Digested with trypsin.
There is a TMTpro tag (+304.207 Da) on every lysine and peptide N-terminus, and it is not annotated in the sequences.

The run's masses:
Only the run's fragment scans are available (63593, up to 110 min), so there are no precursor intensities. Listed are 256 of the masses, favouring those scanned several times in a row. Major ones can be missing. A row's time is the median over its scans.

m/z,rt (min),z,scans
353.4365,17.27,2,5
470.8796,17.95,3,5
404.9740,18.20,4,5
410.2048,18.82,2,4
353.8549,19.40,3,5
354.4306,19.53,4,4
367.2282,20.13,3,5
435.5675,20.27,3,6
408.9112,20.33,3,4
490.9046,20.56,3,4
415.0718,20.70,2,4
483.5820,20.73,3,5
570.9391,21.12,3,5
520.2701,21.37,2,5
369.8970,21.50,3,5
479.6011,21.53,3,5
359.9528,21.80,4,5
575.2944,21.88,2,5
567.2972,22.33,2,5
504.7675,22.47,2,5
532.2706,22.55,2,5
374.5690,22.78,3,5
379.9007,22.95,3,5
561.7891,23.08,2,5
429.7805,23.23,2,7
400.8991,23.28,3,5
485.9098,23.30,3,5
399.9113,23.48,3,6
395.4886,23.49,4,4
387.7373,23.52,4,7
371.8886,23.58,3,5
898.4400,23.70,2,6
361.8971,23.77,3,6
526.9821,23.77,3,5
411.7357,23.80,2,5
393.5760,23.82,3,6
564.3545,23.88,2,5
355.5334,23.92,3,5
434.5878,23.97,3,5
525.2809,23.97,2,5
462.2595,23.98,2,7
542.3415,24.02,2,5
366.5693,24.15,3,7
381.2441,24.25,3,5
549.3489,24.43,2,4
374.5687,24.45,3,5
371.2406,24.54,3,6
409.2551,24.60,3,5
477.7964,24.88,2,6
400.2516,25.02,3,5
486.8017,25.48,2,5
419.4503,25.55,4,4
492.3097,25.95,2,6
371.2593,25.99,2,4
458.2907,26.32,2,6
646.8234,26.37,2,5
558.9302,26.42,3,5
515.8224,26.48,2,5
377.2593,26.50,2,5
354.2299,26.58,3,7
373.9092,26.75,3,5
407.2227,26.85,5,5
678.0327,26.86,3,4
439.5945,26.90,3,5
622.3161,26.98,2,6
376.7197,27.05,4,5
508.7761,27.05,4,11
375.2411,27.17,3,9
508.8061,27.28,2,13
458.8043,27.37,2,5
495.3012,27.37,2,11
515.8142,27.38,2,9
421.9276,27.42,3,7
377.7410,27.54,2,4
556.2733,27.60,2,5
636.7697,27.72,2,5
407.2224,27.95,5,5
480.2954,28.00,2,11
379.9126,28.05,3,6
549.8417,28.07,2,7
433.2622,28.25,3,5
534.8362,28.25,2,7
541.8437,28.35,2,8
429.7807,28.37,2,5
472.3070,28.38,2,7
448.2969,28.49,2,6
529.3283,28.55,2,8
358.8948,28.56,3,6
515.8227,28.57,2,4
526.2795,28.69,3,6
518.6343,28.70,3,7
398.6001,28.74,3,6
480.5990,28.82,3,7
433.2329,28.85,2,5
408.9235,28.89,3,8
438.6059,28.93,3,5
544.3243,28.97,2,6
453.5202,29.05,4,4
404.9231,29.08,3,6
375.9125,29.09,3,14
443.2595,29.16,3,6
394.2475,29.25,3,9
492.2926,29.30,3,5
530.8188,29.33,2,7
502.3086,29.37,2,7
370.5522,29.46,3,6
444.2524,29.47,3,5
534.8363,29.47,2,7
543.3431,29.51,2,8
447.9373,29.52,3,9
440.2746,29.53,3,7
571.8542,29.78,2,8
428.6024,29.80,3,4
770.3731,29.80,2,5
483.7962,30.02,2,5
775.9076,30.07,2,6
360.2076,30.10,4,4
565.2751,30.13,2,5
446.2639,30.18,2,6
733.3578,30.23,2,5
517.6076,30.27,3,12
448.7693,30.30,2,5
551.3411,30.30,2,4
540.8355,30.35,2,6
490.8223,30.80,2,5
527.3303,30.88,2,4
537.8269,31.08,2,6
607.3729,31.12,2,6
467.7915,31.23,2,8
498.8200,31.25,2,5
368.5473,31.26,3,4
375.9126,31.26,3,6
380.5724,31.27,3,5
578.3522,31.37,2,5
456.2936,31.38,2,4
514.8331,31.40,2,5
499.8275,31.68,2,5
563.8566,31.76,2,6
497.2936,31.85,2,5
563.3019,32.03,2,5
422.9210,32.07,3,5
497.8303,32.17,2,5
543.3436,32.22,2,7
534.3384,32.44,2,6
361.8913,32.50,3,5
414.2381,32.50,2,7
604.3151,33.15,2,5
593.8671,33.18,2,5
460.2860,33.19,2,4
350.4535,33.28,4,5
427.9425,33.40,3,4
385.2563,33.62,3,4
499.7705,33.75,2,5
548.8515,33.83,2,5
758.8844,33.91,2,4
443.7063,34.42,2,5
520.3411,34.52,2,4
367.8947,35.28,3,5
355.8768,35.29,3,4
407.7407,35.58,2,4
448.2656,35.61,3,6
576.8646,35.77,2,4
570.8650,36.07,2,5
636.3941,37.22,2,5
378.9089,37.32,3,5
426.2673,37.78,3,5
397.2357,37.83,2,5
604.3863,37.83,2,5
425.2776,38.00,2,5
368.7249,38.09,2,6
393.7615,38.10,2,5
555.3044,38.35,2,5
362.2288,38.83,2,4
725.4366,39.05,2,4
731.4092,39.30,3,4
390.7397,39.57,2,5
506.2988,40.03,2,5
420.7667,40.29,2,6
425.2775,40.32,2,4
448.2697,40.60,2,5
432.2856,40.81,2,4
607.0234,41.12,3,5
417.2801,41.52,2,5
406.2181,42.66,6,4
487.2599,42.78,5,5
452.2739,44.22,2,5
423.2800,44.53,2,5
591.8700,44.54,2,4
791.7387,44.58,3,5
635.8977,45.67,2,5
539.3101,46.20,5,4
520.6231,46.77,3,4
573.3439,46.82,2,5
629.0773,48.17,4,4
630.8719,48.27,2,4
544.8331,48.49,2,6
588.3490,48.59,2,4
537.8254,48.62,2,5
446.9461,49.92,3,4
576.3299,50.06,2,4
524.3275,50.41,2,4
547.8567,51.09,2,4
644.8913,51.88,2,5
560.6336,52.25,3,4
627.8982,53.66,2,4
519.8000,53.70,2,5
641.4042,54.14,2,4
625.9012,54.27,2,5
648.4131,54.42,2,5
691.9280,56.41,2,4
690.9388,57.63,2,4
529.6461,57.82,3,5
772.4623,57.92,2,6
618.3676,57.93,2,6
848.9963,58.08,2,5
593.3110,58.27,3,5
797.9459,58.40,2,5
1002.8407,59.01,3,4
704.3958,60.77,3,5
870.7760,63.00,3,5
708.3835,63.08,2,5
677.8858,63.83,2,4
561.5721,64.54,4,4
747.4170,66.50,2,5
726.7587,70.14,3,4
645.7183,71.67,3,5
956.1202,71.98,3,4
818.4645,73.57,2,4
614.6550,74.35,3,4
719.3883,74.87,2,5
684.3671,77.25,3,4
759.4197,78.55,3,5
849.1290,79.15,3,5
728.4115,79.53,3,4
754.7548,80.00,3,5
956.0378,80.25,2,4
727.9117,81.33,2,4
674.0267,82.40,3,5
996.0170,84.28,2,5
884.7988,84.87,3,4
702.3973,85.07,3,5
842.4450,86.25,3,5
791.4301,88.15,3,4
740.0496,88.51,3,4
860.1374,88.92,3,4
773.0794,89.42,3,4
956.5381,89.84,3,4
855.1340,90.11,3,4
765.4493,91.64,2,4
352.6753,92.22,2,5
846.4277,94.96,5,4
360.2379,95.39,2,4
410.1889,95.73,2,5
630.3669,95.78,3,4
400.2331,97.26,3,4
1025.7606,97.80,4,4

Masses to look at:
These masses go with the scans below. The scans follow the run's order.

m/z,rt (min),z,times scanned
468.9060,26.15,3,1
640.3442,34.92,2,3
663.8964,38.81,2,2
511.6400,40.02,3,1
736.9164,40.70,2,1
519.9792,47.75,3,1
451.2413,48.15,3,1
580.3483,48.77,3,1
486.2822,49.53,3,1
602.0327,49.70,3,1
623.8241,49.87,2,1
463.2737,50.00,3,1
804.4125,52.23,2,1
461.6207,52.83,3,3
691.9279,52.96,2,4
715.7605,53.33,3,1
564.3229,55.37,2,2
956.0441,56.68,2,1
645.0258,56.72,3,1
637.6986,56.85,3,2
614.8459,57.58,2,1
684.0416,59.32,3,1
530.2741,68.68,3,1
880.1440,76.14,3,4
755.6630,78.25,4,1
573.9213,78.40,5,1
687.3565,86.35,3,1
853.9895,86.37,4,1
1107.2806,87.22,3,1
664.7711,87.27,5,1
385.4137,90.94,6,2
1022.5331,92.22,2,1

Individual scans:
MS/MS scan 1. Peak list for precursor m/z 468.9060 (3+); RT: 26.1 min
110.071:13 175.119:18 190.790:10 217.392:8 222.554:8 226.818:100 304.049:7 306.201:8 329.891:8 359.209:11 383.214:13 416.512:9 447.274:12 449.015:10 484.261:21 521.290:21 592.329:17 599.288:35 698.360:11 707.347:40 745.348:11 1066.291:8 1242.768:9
Best match: SQ[Deamidated]ADVDTAHR [98%]
Marked peaks: 707.347 b4; 599.288 y5; 521.290 b2; 484.261 y4; 175.119 y1; 592.329 b3; 383.214 y3; 110.071 imm. H; 698.360 y6

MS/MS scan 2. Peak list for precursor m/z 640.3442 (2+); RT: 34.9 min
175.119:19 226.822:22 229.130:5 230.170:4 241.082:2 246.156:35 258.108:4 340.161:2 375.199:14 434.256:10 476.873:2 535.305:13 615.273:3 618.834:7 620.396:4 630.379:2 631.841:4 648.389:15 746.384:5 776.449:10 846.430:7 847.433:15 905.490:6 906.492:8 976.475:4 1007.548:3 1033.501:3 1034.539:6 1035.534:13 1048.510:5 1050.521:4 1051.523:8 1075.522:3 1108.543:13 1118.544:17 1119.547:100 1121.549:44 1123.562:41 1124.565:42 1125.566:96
Best match: ETIQEEAR [99%]
Marked peaks: 246.156 y2; 175.119 y1; 648.389 b3; 375.199 y3; 535.305 b2; 434.256 b1; 776.449 b4; 846.430 y7; 905.490 b5; 1034.539 b6; 229.130 y2-17; 620.396 a3; 615.273 y5-17; 630.379 b3-18

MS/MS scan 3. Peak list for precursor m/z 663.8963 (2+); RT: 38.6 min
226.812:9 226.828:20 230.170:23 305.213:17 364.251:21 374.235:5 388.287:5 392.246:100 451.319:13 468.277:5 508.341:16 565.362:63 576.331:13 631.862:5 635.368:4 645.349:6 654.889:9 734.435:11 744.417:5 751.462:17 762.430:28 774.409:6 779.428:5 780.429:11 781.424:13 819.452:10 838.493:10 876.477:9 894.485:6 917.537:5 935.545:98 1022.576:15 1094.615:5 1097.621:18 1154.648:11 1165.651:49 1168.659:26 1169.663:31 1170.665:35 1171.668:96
Best match: SPSSVGGK [99%]
Marked peaks: 392.246 b1; 935.545 y7; 565.362 y3; 762.430 b5; 364.251 a1; 305.213 cleaved tag; 751.462 y5; 508.341 y2; 451.319 y1; 576.331 b3; 734.435 y5-17; 819.452 b6; 838.493 y6; 654.889 parent-18^2; 876.477 b7; 645.349 b4-18; 917.537 y7-18; 468.277 y7^2; 744.417 b5-18

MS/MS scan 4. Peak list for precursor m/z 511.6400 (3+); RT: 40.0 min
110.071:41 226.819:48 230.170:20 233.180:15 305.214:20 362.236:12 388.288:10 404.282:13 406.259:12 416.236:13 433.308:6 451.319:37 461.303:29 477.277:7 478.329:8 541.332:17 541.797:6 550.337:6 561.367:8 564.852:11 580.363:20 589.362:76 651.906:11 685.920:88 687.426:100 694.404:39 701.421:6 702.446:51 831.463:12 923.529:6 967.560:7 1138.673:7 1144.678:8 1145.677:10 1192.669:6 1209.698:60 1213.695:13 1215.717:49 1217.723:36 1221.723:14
Best match: GVQLHNEK [99%]
Marked peaks: 589.362 b3; 702.446 b4; 110.071 imm. H; 694.404 y3; 451.319 y1; 461.303 b2; 580.363 y2; 305.214 cleaved tag; 416.236 y4^2; 362.236 b1; 831.463 y4; 561.367 a3; 477.277 b6^2; 541.797 b7^2; 433.308 a2

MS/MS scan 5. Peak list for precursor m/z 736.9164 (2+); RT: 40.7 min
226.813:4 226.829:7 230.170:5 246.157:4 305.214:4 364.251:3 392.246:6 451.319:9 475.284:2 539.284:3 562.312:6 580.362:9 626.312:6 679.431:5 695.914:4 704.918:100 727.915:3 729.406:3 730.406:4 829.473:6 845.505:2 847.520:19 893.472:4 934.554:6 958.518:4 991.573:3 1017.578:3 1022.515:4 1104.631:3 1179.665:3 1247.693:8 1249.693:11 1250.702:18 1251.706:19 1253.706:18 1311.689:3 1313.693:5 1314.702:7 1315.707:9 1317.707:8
Best match: SM[Oxidation]SPAVEK [99%]
Marked peaks: 704.918 parent-64^2; 847.520 y5; 451.319 y1; 580.362 y2; 392.246 b1; 829.473 b6-64; 626.312 b3; 562.312 b3-64; 934.554 y6; 679.431 y3; 730.406 b5-64; 958.518 b7-64; 305.214 cleaved tag; 1022.515 b7; 893.472 b6; 364.251 a1; 727.915 parent-18^2; 539.284 b2; 475.284 b2-64

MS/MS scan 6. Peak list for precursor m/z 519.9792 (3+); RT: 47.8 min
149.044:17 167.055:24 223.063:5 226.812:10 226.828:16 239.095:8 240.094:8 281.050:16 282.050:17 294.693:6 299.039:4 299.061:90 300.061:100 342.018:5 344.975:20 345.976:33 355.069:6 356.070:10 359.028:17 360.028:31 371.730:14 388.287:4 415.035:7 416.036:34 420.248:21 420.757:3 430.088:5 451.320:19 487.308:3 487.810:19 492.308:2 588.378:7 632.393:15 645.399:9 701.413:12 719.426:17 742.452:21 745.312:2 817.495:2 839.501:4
Best match: DVISPPGHK [99%]
Marked peaks: 742.452 y4; 451.320 y1; 719.426 b4; 632.393 b3; 371.730 y4^2; 701.413 b4-18; 645.399 y3; 588.378 y2; 294.693 y2^2; 839.501 y5

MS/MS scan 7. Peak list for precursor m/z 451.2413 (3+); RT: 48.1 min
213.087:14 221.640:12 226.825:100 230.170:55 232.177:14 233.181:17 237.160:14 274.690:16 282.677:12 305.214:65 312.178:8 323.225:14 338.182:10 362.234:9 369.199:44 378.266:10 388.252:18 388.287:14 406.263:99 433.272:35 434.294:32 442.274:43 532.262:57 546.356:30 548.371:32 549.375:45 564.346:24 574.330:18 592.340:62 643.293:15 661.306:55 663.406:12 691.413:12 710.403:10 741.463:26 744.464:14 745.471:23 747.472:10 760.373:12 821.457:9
Best match: TWVEYGHR [99%]
Marked peaks: 406.263 b1; 305.214 cleaved tag; 592.340 b2; 532.262 y4; 661.306 y5; 369.199 y3; 564.346 a2; 574.330 b2-18; 643.293 y5-18; 760.373 y6; 691.413 b3; 378.266 a1; 312.178 y2

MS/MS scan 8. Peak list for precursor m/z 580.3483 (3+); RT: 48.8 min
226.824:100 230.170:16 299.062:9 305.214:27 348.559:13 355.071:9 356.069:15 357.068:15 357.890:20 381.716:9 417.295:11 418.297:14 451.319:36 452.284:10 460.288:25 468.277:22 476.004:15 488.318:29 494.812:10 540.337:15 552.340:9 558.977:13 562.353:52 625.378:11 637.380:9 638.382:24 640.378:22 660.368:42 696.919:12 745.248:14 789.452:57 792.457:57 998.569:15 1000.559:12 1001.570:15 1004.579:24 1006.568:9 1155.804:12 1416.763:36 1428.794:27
Best match: IKNDAELTAR [90%]
Marked peaks: 660.368 y6; 305.214 cleaved tag; 460.288 y4; 640.378 b6^2; 540.337 b4^2; 418.297 b1; 696.919 b7^2; 417.295 b2-17^2

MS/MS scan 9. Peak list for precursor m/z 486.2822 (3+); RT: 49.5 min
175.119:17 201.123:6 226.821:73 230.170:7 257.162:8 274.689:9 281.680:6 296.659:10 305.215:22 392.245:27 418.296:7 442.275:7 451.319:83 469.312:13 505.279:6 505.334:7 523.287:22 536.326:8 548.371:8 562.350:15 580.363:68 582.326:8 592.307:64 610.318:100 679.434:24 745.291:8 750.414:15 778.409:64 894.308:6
Against scan 5, this peptide measures about 15.99 Da lighter. Shared peaks include that scan's b1, y1, y2 and y3. Shifted by that mass: that scan's b2 to 523.287, b3 to 610.318.
Best match: SMSPAVEK [99%]
Marked peaks: 610.318 b3; 451.319 y1; 580.363 y2; 778.409 b5; 592.307 b3-18; 392.245 b1; 679.434 y3; 523.287 b2; 305.215 cleaved tag; 562.350 y2-18; 750.414 a5; 582.326 a3; 505.279 b2-18; 281.680 y2-18^2

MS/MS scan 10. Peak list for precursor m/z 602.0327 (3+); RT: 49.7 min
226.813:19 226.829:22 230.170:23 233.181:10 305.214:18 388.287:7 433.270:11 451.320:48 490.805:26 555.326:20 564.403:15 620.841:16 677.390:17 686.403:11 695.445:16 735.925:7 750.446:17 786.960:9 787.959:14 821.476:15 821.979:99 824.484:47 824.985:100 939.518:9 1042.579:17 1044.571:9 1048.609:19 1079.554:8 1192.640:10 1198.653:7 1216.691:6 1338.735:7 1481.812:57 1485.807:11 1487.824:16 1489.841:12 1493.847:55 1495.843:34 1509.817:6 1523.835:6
Best match: QKDEMIK [99%]
Marked peaks: 451.320 y1; 824.484 y4; 490.805 b3^2; 555.326 b4^2; 305.214 cleaved tag; 677.390 b6^2; 620.841 b5^2; 695.445 y3; 564.403 y2; 433.270 b1; 686.403 y6^2; 939.518 y5

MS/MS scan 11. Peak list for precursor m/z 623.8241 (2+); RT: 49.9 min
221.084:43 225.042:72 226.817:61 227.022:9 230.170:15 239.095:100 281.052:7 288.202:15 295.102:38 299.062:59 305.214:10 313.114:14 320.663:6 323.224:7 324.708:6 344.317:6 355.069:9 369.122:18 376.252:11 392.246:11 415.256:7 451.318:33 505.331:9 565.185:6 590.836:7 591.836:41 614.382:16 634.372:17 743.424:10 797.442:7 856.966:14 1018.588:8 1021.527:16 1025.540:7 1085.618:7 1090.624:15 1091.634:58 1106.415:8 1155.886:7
Best match: unknown

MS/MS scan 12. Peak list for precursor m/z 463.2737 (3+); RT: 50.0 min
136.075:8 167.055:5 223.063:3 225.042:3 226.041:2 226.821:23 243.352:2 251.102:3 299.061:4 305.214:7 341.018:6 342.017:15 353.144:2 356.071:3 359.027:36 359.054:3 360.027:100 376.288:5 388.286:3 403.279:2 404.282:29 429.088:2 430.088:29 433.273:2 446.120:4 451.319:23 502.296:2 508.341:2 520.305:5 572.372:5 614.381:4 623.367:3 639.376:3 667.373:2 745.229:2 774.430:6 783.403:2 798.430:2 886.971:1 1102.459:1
Best match: VPASDYK [60%]
Marked peaks: 404.282 b1; 451.319 y1; 136.075 imm. Y; 305.214 cleaved tag; 774.430 b5; 572.372 b3; 376.288 a1; 614.381 y2; 798.430 y4-18

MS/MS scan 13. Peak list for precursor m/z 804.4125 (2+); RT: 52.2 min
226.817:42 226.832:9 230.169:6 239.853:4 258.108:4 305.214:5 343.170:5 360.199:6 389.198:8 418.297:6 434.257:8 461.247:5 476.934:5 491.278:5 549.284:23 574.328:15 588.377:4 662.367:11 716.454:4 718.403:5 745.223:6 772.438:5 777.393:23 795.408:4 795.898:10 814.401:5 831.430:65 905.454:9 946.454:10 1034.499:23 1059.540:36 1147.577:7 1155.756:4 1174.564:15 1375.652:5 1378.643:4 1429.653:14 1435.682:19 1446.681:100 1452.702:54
Best match: EDIDQEITNAR [99%]
Marked peaks: 831.430 y7; 1059.540 y9; 1034.499 b6; 549.284 b2; 777.393 b4; 1174.564 y10; 574.328 y5; 662.367 b3; 795.898 parent-17^2; 946.454 y8; 905.454 b5; 434.257 b1; 1147.577 b7; 360.199 y3; 461.247 y4; 305.214 cleaved tag; 814.401 y7-17; 343.170 y3-17; 258.108 internal QE; 795.408 parent-18^2

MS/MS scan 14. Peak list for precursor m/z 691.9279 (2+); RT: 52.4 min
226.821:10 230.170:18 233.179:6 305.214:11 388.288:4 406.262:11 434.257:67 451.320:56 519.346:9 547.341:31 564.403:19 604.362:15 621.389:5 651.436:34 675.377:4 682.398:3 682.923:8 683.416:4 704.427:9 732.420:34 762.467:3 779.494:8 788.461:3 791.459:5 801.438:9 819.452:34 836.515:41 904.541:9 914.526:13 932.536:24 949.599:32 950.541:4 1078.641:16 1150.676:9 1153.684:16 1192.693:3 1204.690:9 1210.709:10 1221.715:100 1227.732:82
Best match: EIGQSIK [99%]
Marked peaks: 434.257 b1; 451.320 y1; 836.515 y5; 732.420 b4; 819.452 b5; 651.436 y3; 949.599 y6; 547.341 b2; 932.536 b6; 564.403 y2; 604.362 b3; 914.526 b6-18; 406.262 a1; 305.214 cleaved tag; 519.346 a2; 704.427 a4; 904.541 a6; 801.438 b5-18; 779.494 y4; 682.923 parent-18^2; 791.459 a5; 683.416 parent-17^2; 762.467 y4-17

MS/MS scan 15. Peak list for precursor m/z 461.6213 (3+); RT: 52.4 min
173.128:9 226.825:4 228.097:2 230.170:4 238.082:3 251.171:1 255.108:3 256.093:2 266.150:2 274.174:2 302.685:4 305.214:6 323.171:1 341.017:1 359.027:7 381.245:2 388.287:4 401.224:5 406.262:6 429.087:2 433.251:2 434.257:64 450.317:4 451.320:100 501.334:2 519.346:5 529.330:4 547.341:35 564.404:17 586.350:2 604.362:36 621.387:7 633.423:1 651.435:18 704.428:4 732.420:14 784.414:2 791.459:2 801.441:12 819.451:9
Same neutral mass as scan 14, in a different charge state and at about the same time. The peaks in common include that scan's b1, b2, b3, b4, b5, y1, y2 and y3.
Best match: EIGQSIK [99%]
Marked peaks: 451.320 y1; 434.257 b1; 604.362 b3; 547.341 b2; 651.435 y3; 564.404 y2; 732.420 b4; 801.441 b5-18; 819.451 b5; 406.262 a1; 305.214 cleaved tag; 519.346 a2; 704.428 a4; 529.330 b2-18; 791.459 a5; 586.350 b3-18; 381.245 y4-18^2; 633.423 y3-18

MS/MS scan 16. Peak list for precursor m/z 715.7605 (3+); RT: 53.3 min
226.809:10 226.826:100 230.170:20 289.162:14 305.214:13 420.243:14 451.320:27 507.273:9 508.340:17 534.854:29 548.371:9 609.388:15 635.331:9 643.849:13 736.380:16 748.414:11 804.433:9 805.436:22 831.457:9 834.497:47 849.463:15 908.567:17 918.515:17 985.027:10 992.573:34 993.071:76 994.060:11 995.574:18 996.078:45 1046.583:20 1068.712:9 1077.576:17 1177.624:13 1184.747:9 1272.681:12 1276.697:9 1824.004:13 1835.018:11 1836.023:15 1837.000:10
Best match: DNTTIIDGAGKK [98%]
Marked peaks: 534.854 y5^2; 451.320 y1; 1077.576 b7; 736.380 b4; 849.463 b5; 420.243 b1; 305.214 cleaved tag; 635.331 b3; 831.457 b5-18; 1068.712 y5
Probably mixed in: SDIQGLQMHPQTGK (3+), giving 507.273 b2; 508.340 y2; 609.388 y3; 748.414 b4; 805.436 b5; 834.497 y5; 918.515 b6; 1046.583 b7; 1177.624 b8

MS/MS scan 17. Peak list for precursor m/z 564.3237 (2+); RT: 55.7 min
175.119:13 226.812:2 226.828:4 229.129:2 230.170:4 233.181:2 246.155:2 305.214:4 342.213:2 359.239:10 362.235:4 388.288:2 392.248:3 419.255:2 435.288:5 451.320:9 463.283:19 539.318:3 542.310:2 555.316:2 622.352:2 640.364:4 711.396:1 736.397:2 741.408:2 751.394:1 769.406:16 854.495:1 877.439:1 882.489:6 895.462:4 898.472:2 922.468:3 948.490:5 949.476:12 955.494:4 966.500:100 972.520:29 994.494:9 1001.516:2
Best match: SFTELAR [99%]
Marked peaks: 769.406 b4; 175.119 y1; 359.239 y3; 882.489 b5; 640.364 b3; 305.214 cleaved tag; 392.248 b1; 539.318 b2; 229.129 y2-17; 622.352 b3-18; 741.408 a4; 736.397 y6; 246.155 y2; 342.213 y3-17; 555.316 parent-18^2; 854.495 a5; 751.394 b4-18

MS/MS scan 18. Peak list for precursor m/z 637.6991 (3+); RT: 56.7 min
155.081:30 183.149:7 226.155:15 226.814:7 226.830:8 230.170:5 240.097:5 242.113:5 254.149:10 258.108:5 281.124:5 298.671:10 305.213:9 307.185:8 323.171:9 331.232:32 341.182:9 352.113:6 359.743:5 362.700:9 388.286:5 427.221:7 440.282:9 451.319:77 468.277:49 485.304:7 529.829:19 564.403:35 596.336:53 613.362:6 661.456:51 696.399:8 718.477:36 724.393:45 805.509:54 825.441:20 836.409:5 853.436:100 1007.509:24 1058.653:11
Best match: YQQEPGVSGPLK [99%]
Marked peaks: 853.436 b4; 451.319 y1; 805.509 y5; 596.336 b2; 661.456 y3; 468.277 b1; 724.393 b3; 718.477 y4; 564.403 y2; 331.232 y3^2; 155.081 internal PG; 1007.509 b6; 825.441 a4; 529.829 y8^2; 1058.653 y8; 254.149 internal PGV; 305.213 cleaved tag; 341.182 internal PGVS; 440.282 a1; 696.399 a3; 242.113 internal SGP; 359.743 y4^2; 258.108 internal QE; 836.409 b4-17; 240.097 internal QE-18

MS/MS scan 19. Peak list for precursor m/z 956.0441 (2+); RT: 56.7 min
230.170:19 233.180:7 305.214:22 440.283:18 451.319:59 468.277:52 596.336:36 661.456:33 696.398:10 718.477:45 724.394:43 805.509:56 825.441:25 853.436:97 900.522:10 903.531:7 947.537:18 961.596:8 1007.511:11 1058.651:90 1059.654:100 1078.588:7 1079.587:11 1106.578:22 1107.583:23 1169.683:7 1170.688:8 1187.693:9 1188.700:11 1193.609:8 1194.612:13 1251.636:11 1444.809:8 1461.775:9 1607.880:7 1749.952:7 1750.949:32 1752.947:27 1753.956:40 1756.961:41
Same neutral mass as scan 18, at another charge and at about the same time. The peaks in common include scan 18's b3, b4, b6, y1, y3, y4, y5 and y8.
Best match: YQQEPGVSGPLK [99%]
Marked peaks: 1059.654 y8 iso1; 853.436 b4; 1058.651 y8; 451.319 y1; 805.509 y5; 468.277 b1; 718.477 y4; 724.394 b3; 596.336 b2; 661.456 y3; 825.441 a4; 1107.583 b7 iso1; 1106.578 b7; 305.214 cleaved tag; 440.283 a1; 947.537 parent-17^2; 1007.511 b6; 1188.700 y9 iso1; 696.398 a3; 1187.693 y9; 1193.609 b8; 961.596 y7; 1170.688 y9-18 iso1; 1169.683 y9-18; 1078.588 a7

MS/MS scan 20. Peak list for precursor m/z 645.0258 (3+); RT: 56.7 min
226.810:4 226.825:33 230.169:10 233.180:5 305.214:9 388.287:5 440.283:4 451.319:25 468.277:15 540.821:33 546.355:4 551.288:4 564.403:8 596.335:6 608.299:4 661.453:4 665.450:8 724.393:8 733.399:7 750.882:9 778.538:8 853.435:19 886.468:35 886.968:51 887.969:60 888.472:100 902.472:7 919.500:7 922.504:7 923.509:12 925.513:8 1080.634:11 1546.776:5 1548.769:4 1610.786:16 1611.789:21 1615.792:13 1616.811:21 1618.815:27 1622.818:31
Best match: unknown

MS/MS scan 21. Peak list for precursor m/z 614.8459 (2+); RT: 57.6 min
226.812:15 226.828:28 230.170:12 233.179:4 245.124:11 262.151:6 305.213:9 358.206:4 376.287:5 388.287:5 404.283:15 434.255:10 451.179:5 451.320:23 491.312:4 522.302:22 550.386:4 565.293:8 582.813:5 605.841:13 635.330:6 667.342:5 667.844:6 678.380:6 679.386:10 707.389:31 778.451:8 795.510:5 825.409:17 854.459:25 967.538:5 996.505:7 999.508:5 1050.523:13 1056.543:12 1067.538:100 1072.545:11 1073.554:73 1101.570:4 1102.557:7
Best match: VSSEFLSR [99%]
Marked peaks: 707.389 b4; 854.459 b5; 522.302 y4; 825.409 y7; 404.283 b1; 605.841 parent-18^2; 245.124 y2-17; 305.213 cleaved tag; 262.151 y2; 451.179 internal SSEF; 376.287 a1; 967.538 b6; 358.206 y3-17; 491.312 b2

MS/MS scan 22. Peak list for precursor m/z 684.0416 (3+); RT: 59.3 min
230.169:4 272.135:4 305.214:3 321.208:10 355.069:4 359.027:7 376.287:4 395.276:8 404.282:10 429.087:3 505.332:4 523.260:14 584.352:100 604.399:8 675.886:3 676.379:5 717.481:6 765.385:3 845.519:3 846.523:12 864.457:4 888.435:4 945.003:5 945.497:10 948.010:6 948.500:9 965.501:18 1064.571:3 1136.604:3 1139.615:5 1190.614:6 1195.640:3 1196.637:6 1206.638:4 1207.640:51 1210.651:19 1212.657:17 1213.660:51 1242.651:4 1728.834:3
Best match: FYKDENVELER [60%]
Marked peaks: 888.435 y7; 305.214 cleaved tag
Probably mixed in: VTVIEYANR (2+), giving 505.332 b2; 523.260 y4; 604.399 b3; 717.481 b4; 765.385 y6; 846.523 b5; 864.457 y7; 965.501 y8

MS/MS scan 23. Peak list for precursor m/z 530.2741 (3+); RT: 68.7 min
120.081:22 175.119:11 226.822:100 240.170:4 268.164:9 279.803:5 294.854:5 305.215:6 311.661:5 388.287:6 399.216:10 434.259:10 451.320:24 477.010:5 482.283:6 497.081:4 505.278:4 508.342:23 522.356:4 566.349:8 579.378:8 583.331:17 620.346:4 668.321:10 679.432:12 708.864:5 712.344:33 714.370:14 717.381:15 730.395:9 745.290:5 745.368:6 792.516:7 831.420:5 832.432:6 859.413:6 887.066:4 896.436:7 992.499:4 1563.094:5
Best match: EYDFFTAVHR [99%]
Marked peaks: 712.344 b3; 120.081 imm. F; 583.331 y5; 175.119 y1; 434.259 b1; 730.395 y6; 305.215 cleaved tag; 859.413 b4; 482.283 y4; 831.420 a4; 992.499 y8

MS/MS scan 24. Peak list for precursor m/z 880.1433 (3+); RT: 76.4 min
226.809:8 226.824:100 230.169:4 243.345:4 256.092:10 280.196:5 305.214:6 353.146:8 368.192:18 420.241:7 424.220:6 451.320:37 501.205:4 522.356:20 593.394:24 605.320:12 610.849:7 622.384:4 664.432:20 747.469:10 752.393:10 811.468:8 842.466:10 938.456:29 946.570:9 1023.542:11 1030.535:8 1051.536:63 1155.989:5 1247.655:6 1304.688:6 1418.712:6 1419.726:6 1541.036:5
Best match: DGQFEGLPVGNPIAQM[Oxidation]AAAK [99%]
Marked peaks: 1051.536 b7; 451.320 y1; 938.456 b6; 593.394 y3; 522.356 y2; 664.432 y4; 368.192 internal PVGN; 605.320 b3; 1023.542 a7; 747.469 y5-64; 842.466 y14-17^2; 752.393 b4; 946.570 y7-64; 811.468 y5; 420.241 b1; 610.849 y9^2; 1304.688 b10; 1247.655 b9; 1419.726 b11 iso1; 305.214 cleaved tag; 1418.712 b11

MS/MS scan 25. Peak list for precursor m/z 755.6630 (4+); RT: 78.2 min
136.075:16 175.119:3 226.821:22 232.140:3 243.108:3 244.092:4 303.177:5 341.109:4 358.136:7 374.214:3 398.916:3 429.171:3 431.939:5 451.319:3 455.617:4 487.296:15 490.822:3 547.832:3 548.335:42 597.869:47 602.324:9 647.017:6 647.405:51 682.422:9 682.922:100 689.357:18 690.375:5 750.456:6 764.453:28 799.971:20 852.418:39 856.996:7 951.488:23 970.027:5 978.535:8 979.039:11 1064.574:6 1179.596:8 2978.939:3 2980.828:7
Best match: SKGVDVVAYANQDLVYSDLAAGR [99%]
Marked peaks: 682.922 b8^2; 647.405 b7^2; 597.869 b6^2; 548.335 b5^2; 852.418 y8; 764.453 b9^2; 951.488 y9; 799.971 b10^2; 689.357 y7; 136.075 imm. Y; 487.296 y5; 979.039 b13^2 iso1; 602.324 y6; 978.535 b13^2; 1179.596 y11; 358.136 internal NQD; 856.996 b11^2; 1064.574 y10; 970.027 b13-17^2; 303.177 y3; 244.092 internal QD; 243.108 internal NQ; 374.214 y4; 175.119 y1; 490.822 b4^2; 232.140 y2; 429.171 internal ANQD

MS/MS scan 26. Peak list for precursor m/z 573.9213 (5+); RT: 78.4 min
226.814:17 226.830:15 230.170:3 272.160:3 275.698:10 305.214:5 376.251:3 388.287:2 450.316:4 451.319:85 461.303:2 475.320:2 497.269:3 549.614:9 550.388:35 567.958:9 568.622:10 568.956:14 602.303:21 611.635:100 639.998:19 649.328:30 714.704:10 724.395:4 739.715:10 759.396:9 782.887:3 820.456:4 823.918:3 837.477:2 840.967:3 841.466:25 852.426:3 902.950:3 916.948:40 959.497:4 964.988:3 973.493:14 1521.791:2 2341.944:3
Best match: AMVVDQFREHEGEIITGVVK [98%]
Marked peaks: 611.635 b13^3; 451.319 y1; 916.948 b13^2; 550.388 y2; 649.328 b14^3; 568.956 b12^3 iso1; 973.493 b14^2; 275.698 y2^2; 739.715 b17^3; 568.622 b12^3; 759.396 b10^2; 549.614 b11^3; 305.214 cleaved tag; 820.456 b5; 823.918 b11^2; 376.251 b1; 852.426 b12^2; 272.160 internal ITG

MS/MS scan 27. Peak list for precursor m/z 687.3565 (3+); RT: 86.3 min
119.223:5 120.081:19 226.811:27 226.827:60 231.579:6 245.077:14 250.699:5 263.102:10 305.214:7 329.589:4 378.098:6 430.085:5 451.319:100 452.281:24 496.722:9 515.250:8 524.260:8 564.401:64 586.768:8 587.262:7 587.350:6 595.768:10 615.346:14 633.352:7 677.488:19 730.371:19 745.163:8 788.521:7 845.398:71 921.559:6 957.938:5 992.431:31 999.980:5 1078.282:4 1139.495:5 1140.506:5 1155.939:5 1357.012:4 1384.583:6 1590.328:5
Best match: FYDDM[Oxidation]FDELLK [99%]
Marked peaks: 451.319 y1; 845.398 b4; 564.401 y2; 992.431 b5; 452.281 b1; 677.488 y3; 120.081 imm. F; 730.371 b3; 245.077 internal DE; 615.346 b2; 263.102 internal FD; 305.214 cleaved tag; 788.521 y4-18; 921.559 y5; 587.350 a2; 378.098 internal DDM[Oxidation]; 1140.506 b6 iso1; 1139.495 b6

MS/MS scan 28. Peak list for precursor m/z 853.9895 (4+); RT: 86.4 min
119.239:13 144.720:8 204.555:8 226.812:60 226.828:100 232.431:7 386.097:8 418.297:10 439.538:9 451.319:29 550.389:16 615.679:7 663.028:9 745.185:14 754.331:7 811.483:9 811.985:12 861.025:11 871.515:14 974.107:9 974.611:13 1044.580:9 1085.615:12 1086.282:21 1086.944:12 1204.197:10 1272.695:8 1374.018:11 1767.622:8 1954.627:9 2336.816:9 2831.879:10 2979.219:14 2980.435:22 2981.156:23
Best match: LLETEGIKEVLIAEEEHSAYVK [90%]
Marked peaks: 451.319 y1; 550.389 y2; 871.515 y5; 974.611 b12^2 iso1; 811.985 b9^2 iso1; 861.025 b10^2; 418.297 b1; 974.107 b12^2; 811.483 b9^2

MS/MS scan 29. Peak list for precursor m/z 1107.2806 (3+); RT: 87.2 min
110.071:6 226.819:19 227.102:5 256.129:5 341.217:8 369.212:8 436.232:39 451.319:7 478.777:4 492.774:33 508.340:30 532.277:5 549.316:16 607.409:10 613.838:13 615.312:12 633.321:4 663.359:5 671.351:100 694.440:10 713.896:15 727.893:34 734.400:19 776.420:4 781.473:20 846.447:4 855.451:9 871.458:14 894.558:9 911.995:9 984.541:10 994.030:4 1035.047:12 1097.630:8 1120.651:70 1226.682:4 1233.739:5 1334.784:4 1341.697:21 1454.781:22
Best match: GEATAHLIEDIPTGIYTIPEISSVGK [99%]
Marked peaks: 671.351 b10^2; 1120.651 y8; 436.232 b6^2; 727.893 b11^2; 492.774 b7^2; 508.340 y2; 1454.781 b11; 1341.697 b10; 781.473 y5; 734.400 b5; 549.316 b8^2; 871.458 b6; 613.838 b9^2; 1035.047 b17-18^2; 694.440 y4; 984.541 b7; 607.409 y3; 855.451 b14^2; 911.995 b15^2; 894.558 y6; 1097.630 b8; 369.212 internal IPTG; 451.319 y1; 110.071 imm. H; 663.359 b4; 227.102 internal PE; 532.277 internal PTGIY; 256.129 internal PTG; 1233.739 y9; 633.321 internal PTGIYT; 846.447 b14-18^2; 1334.784 y10; 776.420 b12^2

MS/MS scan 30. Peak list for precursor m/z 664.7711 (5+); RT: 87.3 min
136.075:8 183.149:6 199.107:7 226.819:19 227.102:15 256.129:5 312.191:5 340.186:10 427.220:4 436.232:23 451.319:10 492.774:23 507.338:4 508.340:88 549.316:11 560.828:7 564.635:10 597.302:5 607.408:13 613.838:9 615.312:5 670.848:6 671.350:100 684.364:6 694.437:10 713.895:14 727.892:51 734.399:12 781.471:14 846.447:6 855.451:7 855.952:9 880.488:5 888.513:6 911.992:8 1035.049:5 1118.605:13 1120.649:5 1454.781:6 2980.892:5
Same neutral mass as scan 29, in a different charge state and at about the same time. The peaks in common include scan 29's b14^2, b15^2, y1, y2, y3, y4, y5 and y8.
Best match: GEATAHLIEDIPTGIYTIPEISSVGK [99%]
Marked peaks: 671.350 b10^2; 508.340 y2; 727.892 b11^2; 492.774 b7^2; 436.232 b6^2; 227.102 internal PE; 781.471 y5; 607.408 y3; 734.399 b5; 549.316 b8^2; 340.186 internal IPE; 451.319 y1; 694.437 y4; 855.952 b14^2 iso1; 613.838 b9^2; 911.992 b15^2; 136.075 imm. Y; 199.107 internal PT; 855.451 b14^2; 560.828 y8^2; 846.447 b14-18^2; 1454.781 b11; 1035.049 b17-18^2; 312.191 internal IPT; 256.129 internal PTG; 1120.649 y8; 427.220 internal DIPT

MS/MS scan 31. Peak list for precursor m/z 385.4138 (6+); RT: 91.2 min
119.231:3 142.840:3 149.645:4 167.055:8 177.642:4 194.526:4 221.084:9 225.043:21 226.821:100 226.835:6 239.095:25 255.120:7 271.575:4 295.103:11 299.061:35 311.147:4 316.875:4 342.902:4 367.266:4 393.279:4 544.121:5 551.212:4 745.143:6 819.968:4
Best match: unidentified

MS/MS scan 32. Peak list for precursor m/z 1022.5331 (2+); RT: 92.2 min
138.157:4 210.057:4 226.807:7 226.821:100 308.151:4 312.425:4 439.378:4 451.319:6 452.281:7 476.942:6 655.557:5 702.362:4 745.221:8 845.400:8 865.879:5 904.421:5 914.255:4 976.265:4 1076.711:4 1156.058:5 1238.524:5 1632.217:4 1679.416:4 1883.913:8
Compared with scan 27, the neutral mass is about 16.00 Da lighter. Recurring here: that scan's b1, b4 and y1.
Best match: FYDDMFDELLK [90%]
Marked peaks: 845.400 b4; 452.281 b1; 451.319 y1; 1238.524 b7

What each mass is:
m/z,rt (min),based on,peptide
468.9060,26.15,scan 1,SQ[Deamidated]ADVDTAHR
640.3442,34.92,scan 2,ETIQEEAR
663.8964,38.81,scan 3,SPSSVGGK
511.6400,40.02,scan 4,GVQLHNEK
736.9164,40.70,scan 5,SM[Oxidation]SPAVEK
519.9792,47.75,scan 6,DVISPPGHK
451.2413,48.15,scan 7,TWVEYGHR
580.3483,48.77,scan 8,IKNDAELTAR
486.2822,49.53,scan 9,SMSPAVEK
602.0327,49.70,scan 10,QKDEMIK
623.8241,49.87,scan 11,no label
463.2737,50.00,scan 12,VPASDYK (uncertain)
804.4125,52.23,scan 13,EDIDQEITNAR
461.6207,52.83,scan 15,EIGQSIK
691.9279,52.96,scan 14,EIGQSIK
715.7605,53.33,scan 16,DNTTIIDGAGKK
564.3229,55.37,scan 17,SFTELAR
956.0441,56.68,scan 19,YQQEPGVSGPLK
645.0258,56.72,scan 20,no label
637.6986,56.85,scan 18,YQQEPGVSGPLK
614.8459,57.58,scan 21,VSSEFLSR
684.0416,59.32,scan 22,FYKDENVELER (uncertain)
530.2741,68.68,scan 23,EYDFFTAVHR
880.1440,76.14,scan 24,DGQFEGLPVGNPIAQM[Oxidation]AAAK
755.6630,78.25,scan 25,SKGVDVVAYANQDLVYSDLAAGR
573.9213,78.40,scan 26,AMVVDQFREHEGEIITGVVK
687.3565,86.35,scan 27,FYDDM[Oxidation]FDELLK
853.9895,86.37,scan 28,LLETEGIKEVLIAEEEHSAYVK
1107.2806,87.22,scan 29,GEATAHLIEDIPTGIYTIPEISSVGK
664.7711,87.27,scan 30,GEATAHLIEDIPTGIYTIPEISSVGK
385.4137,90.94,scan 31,no label
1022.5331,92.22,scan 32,FYDDMFDELLK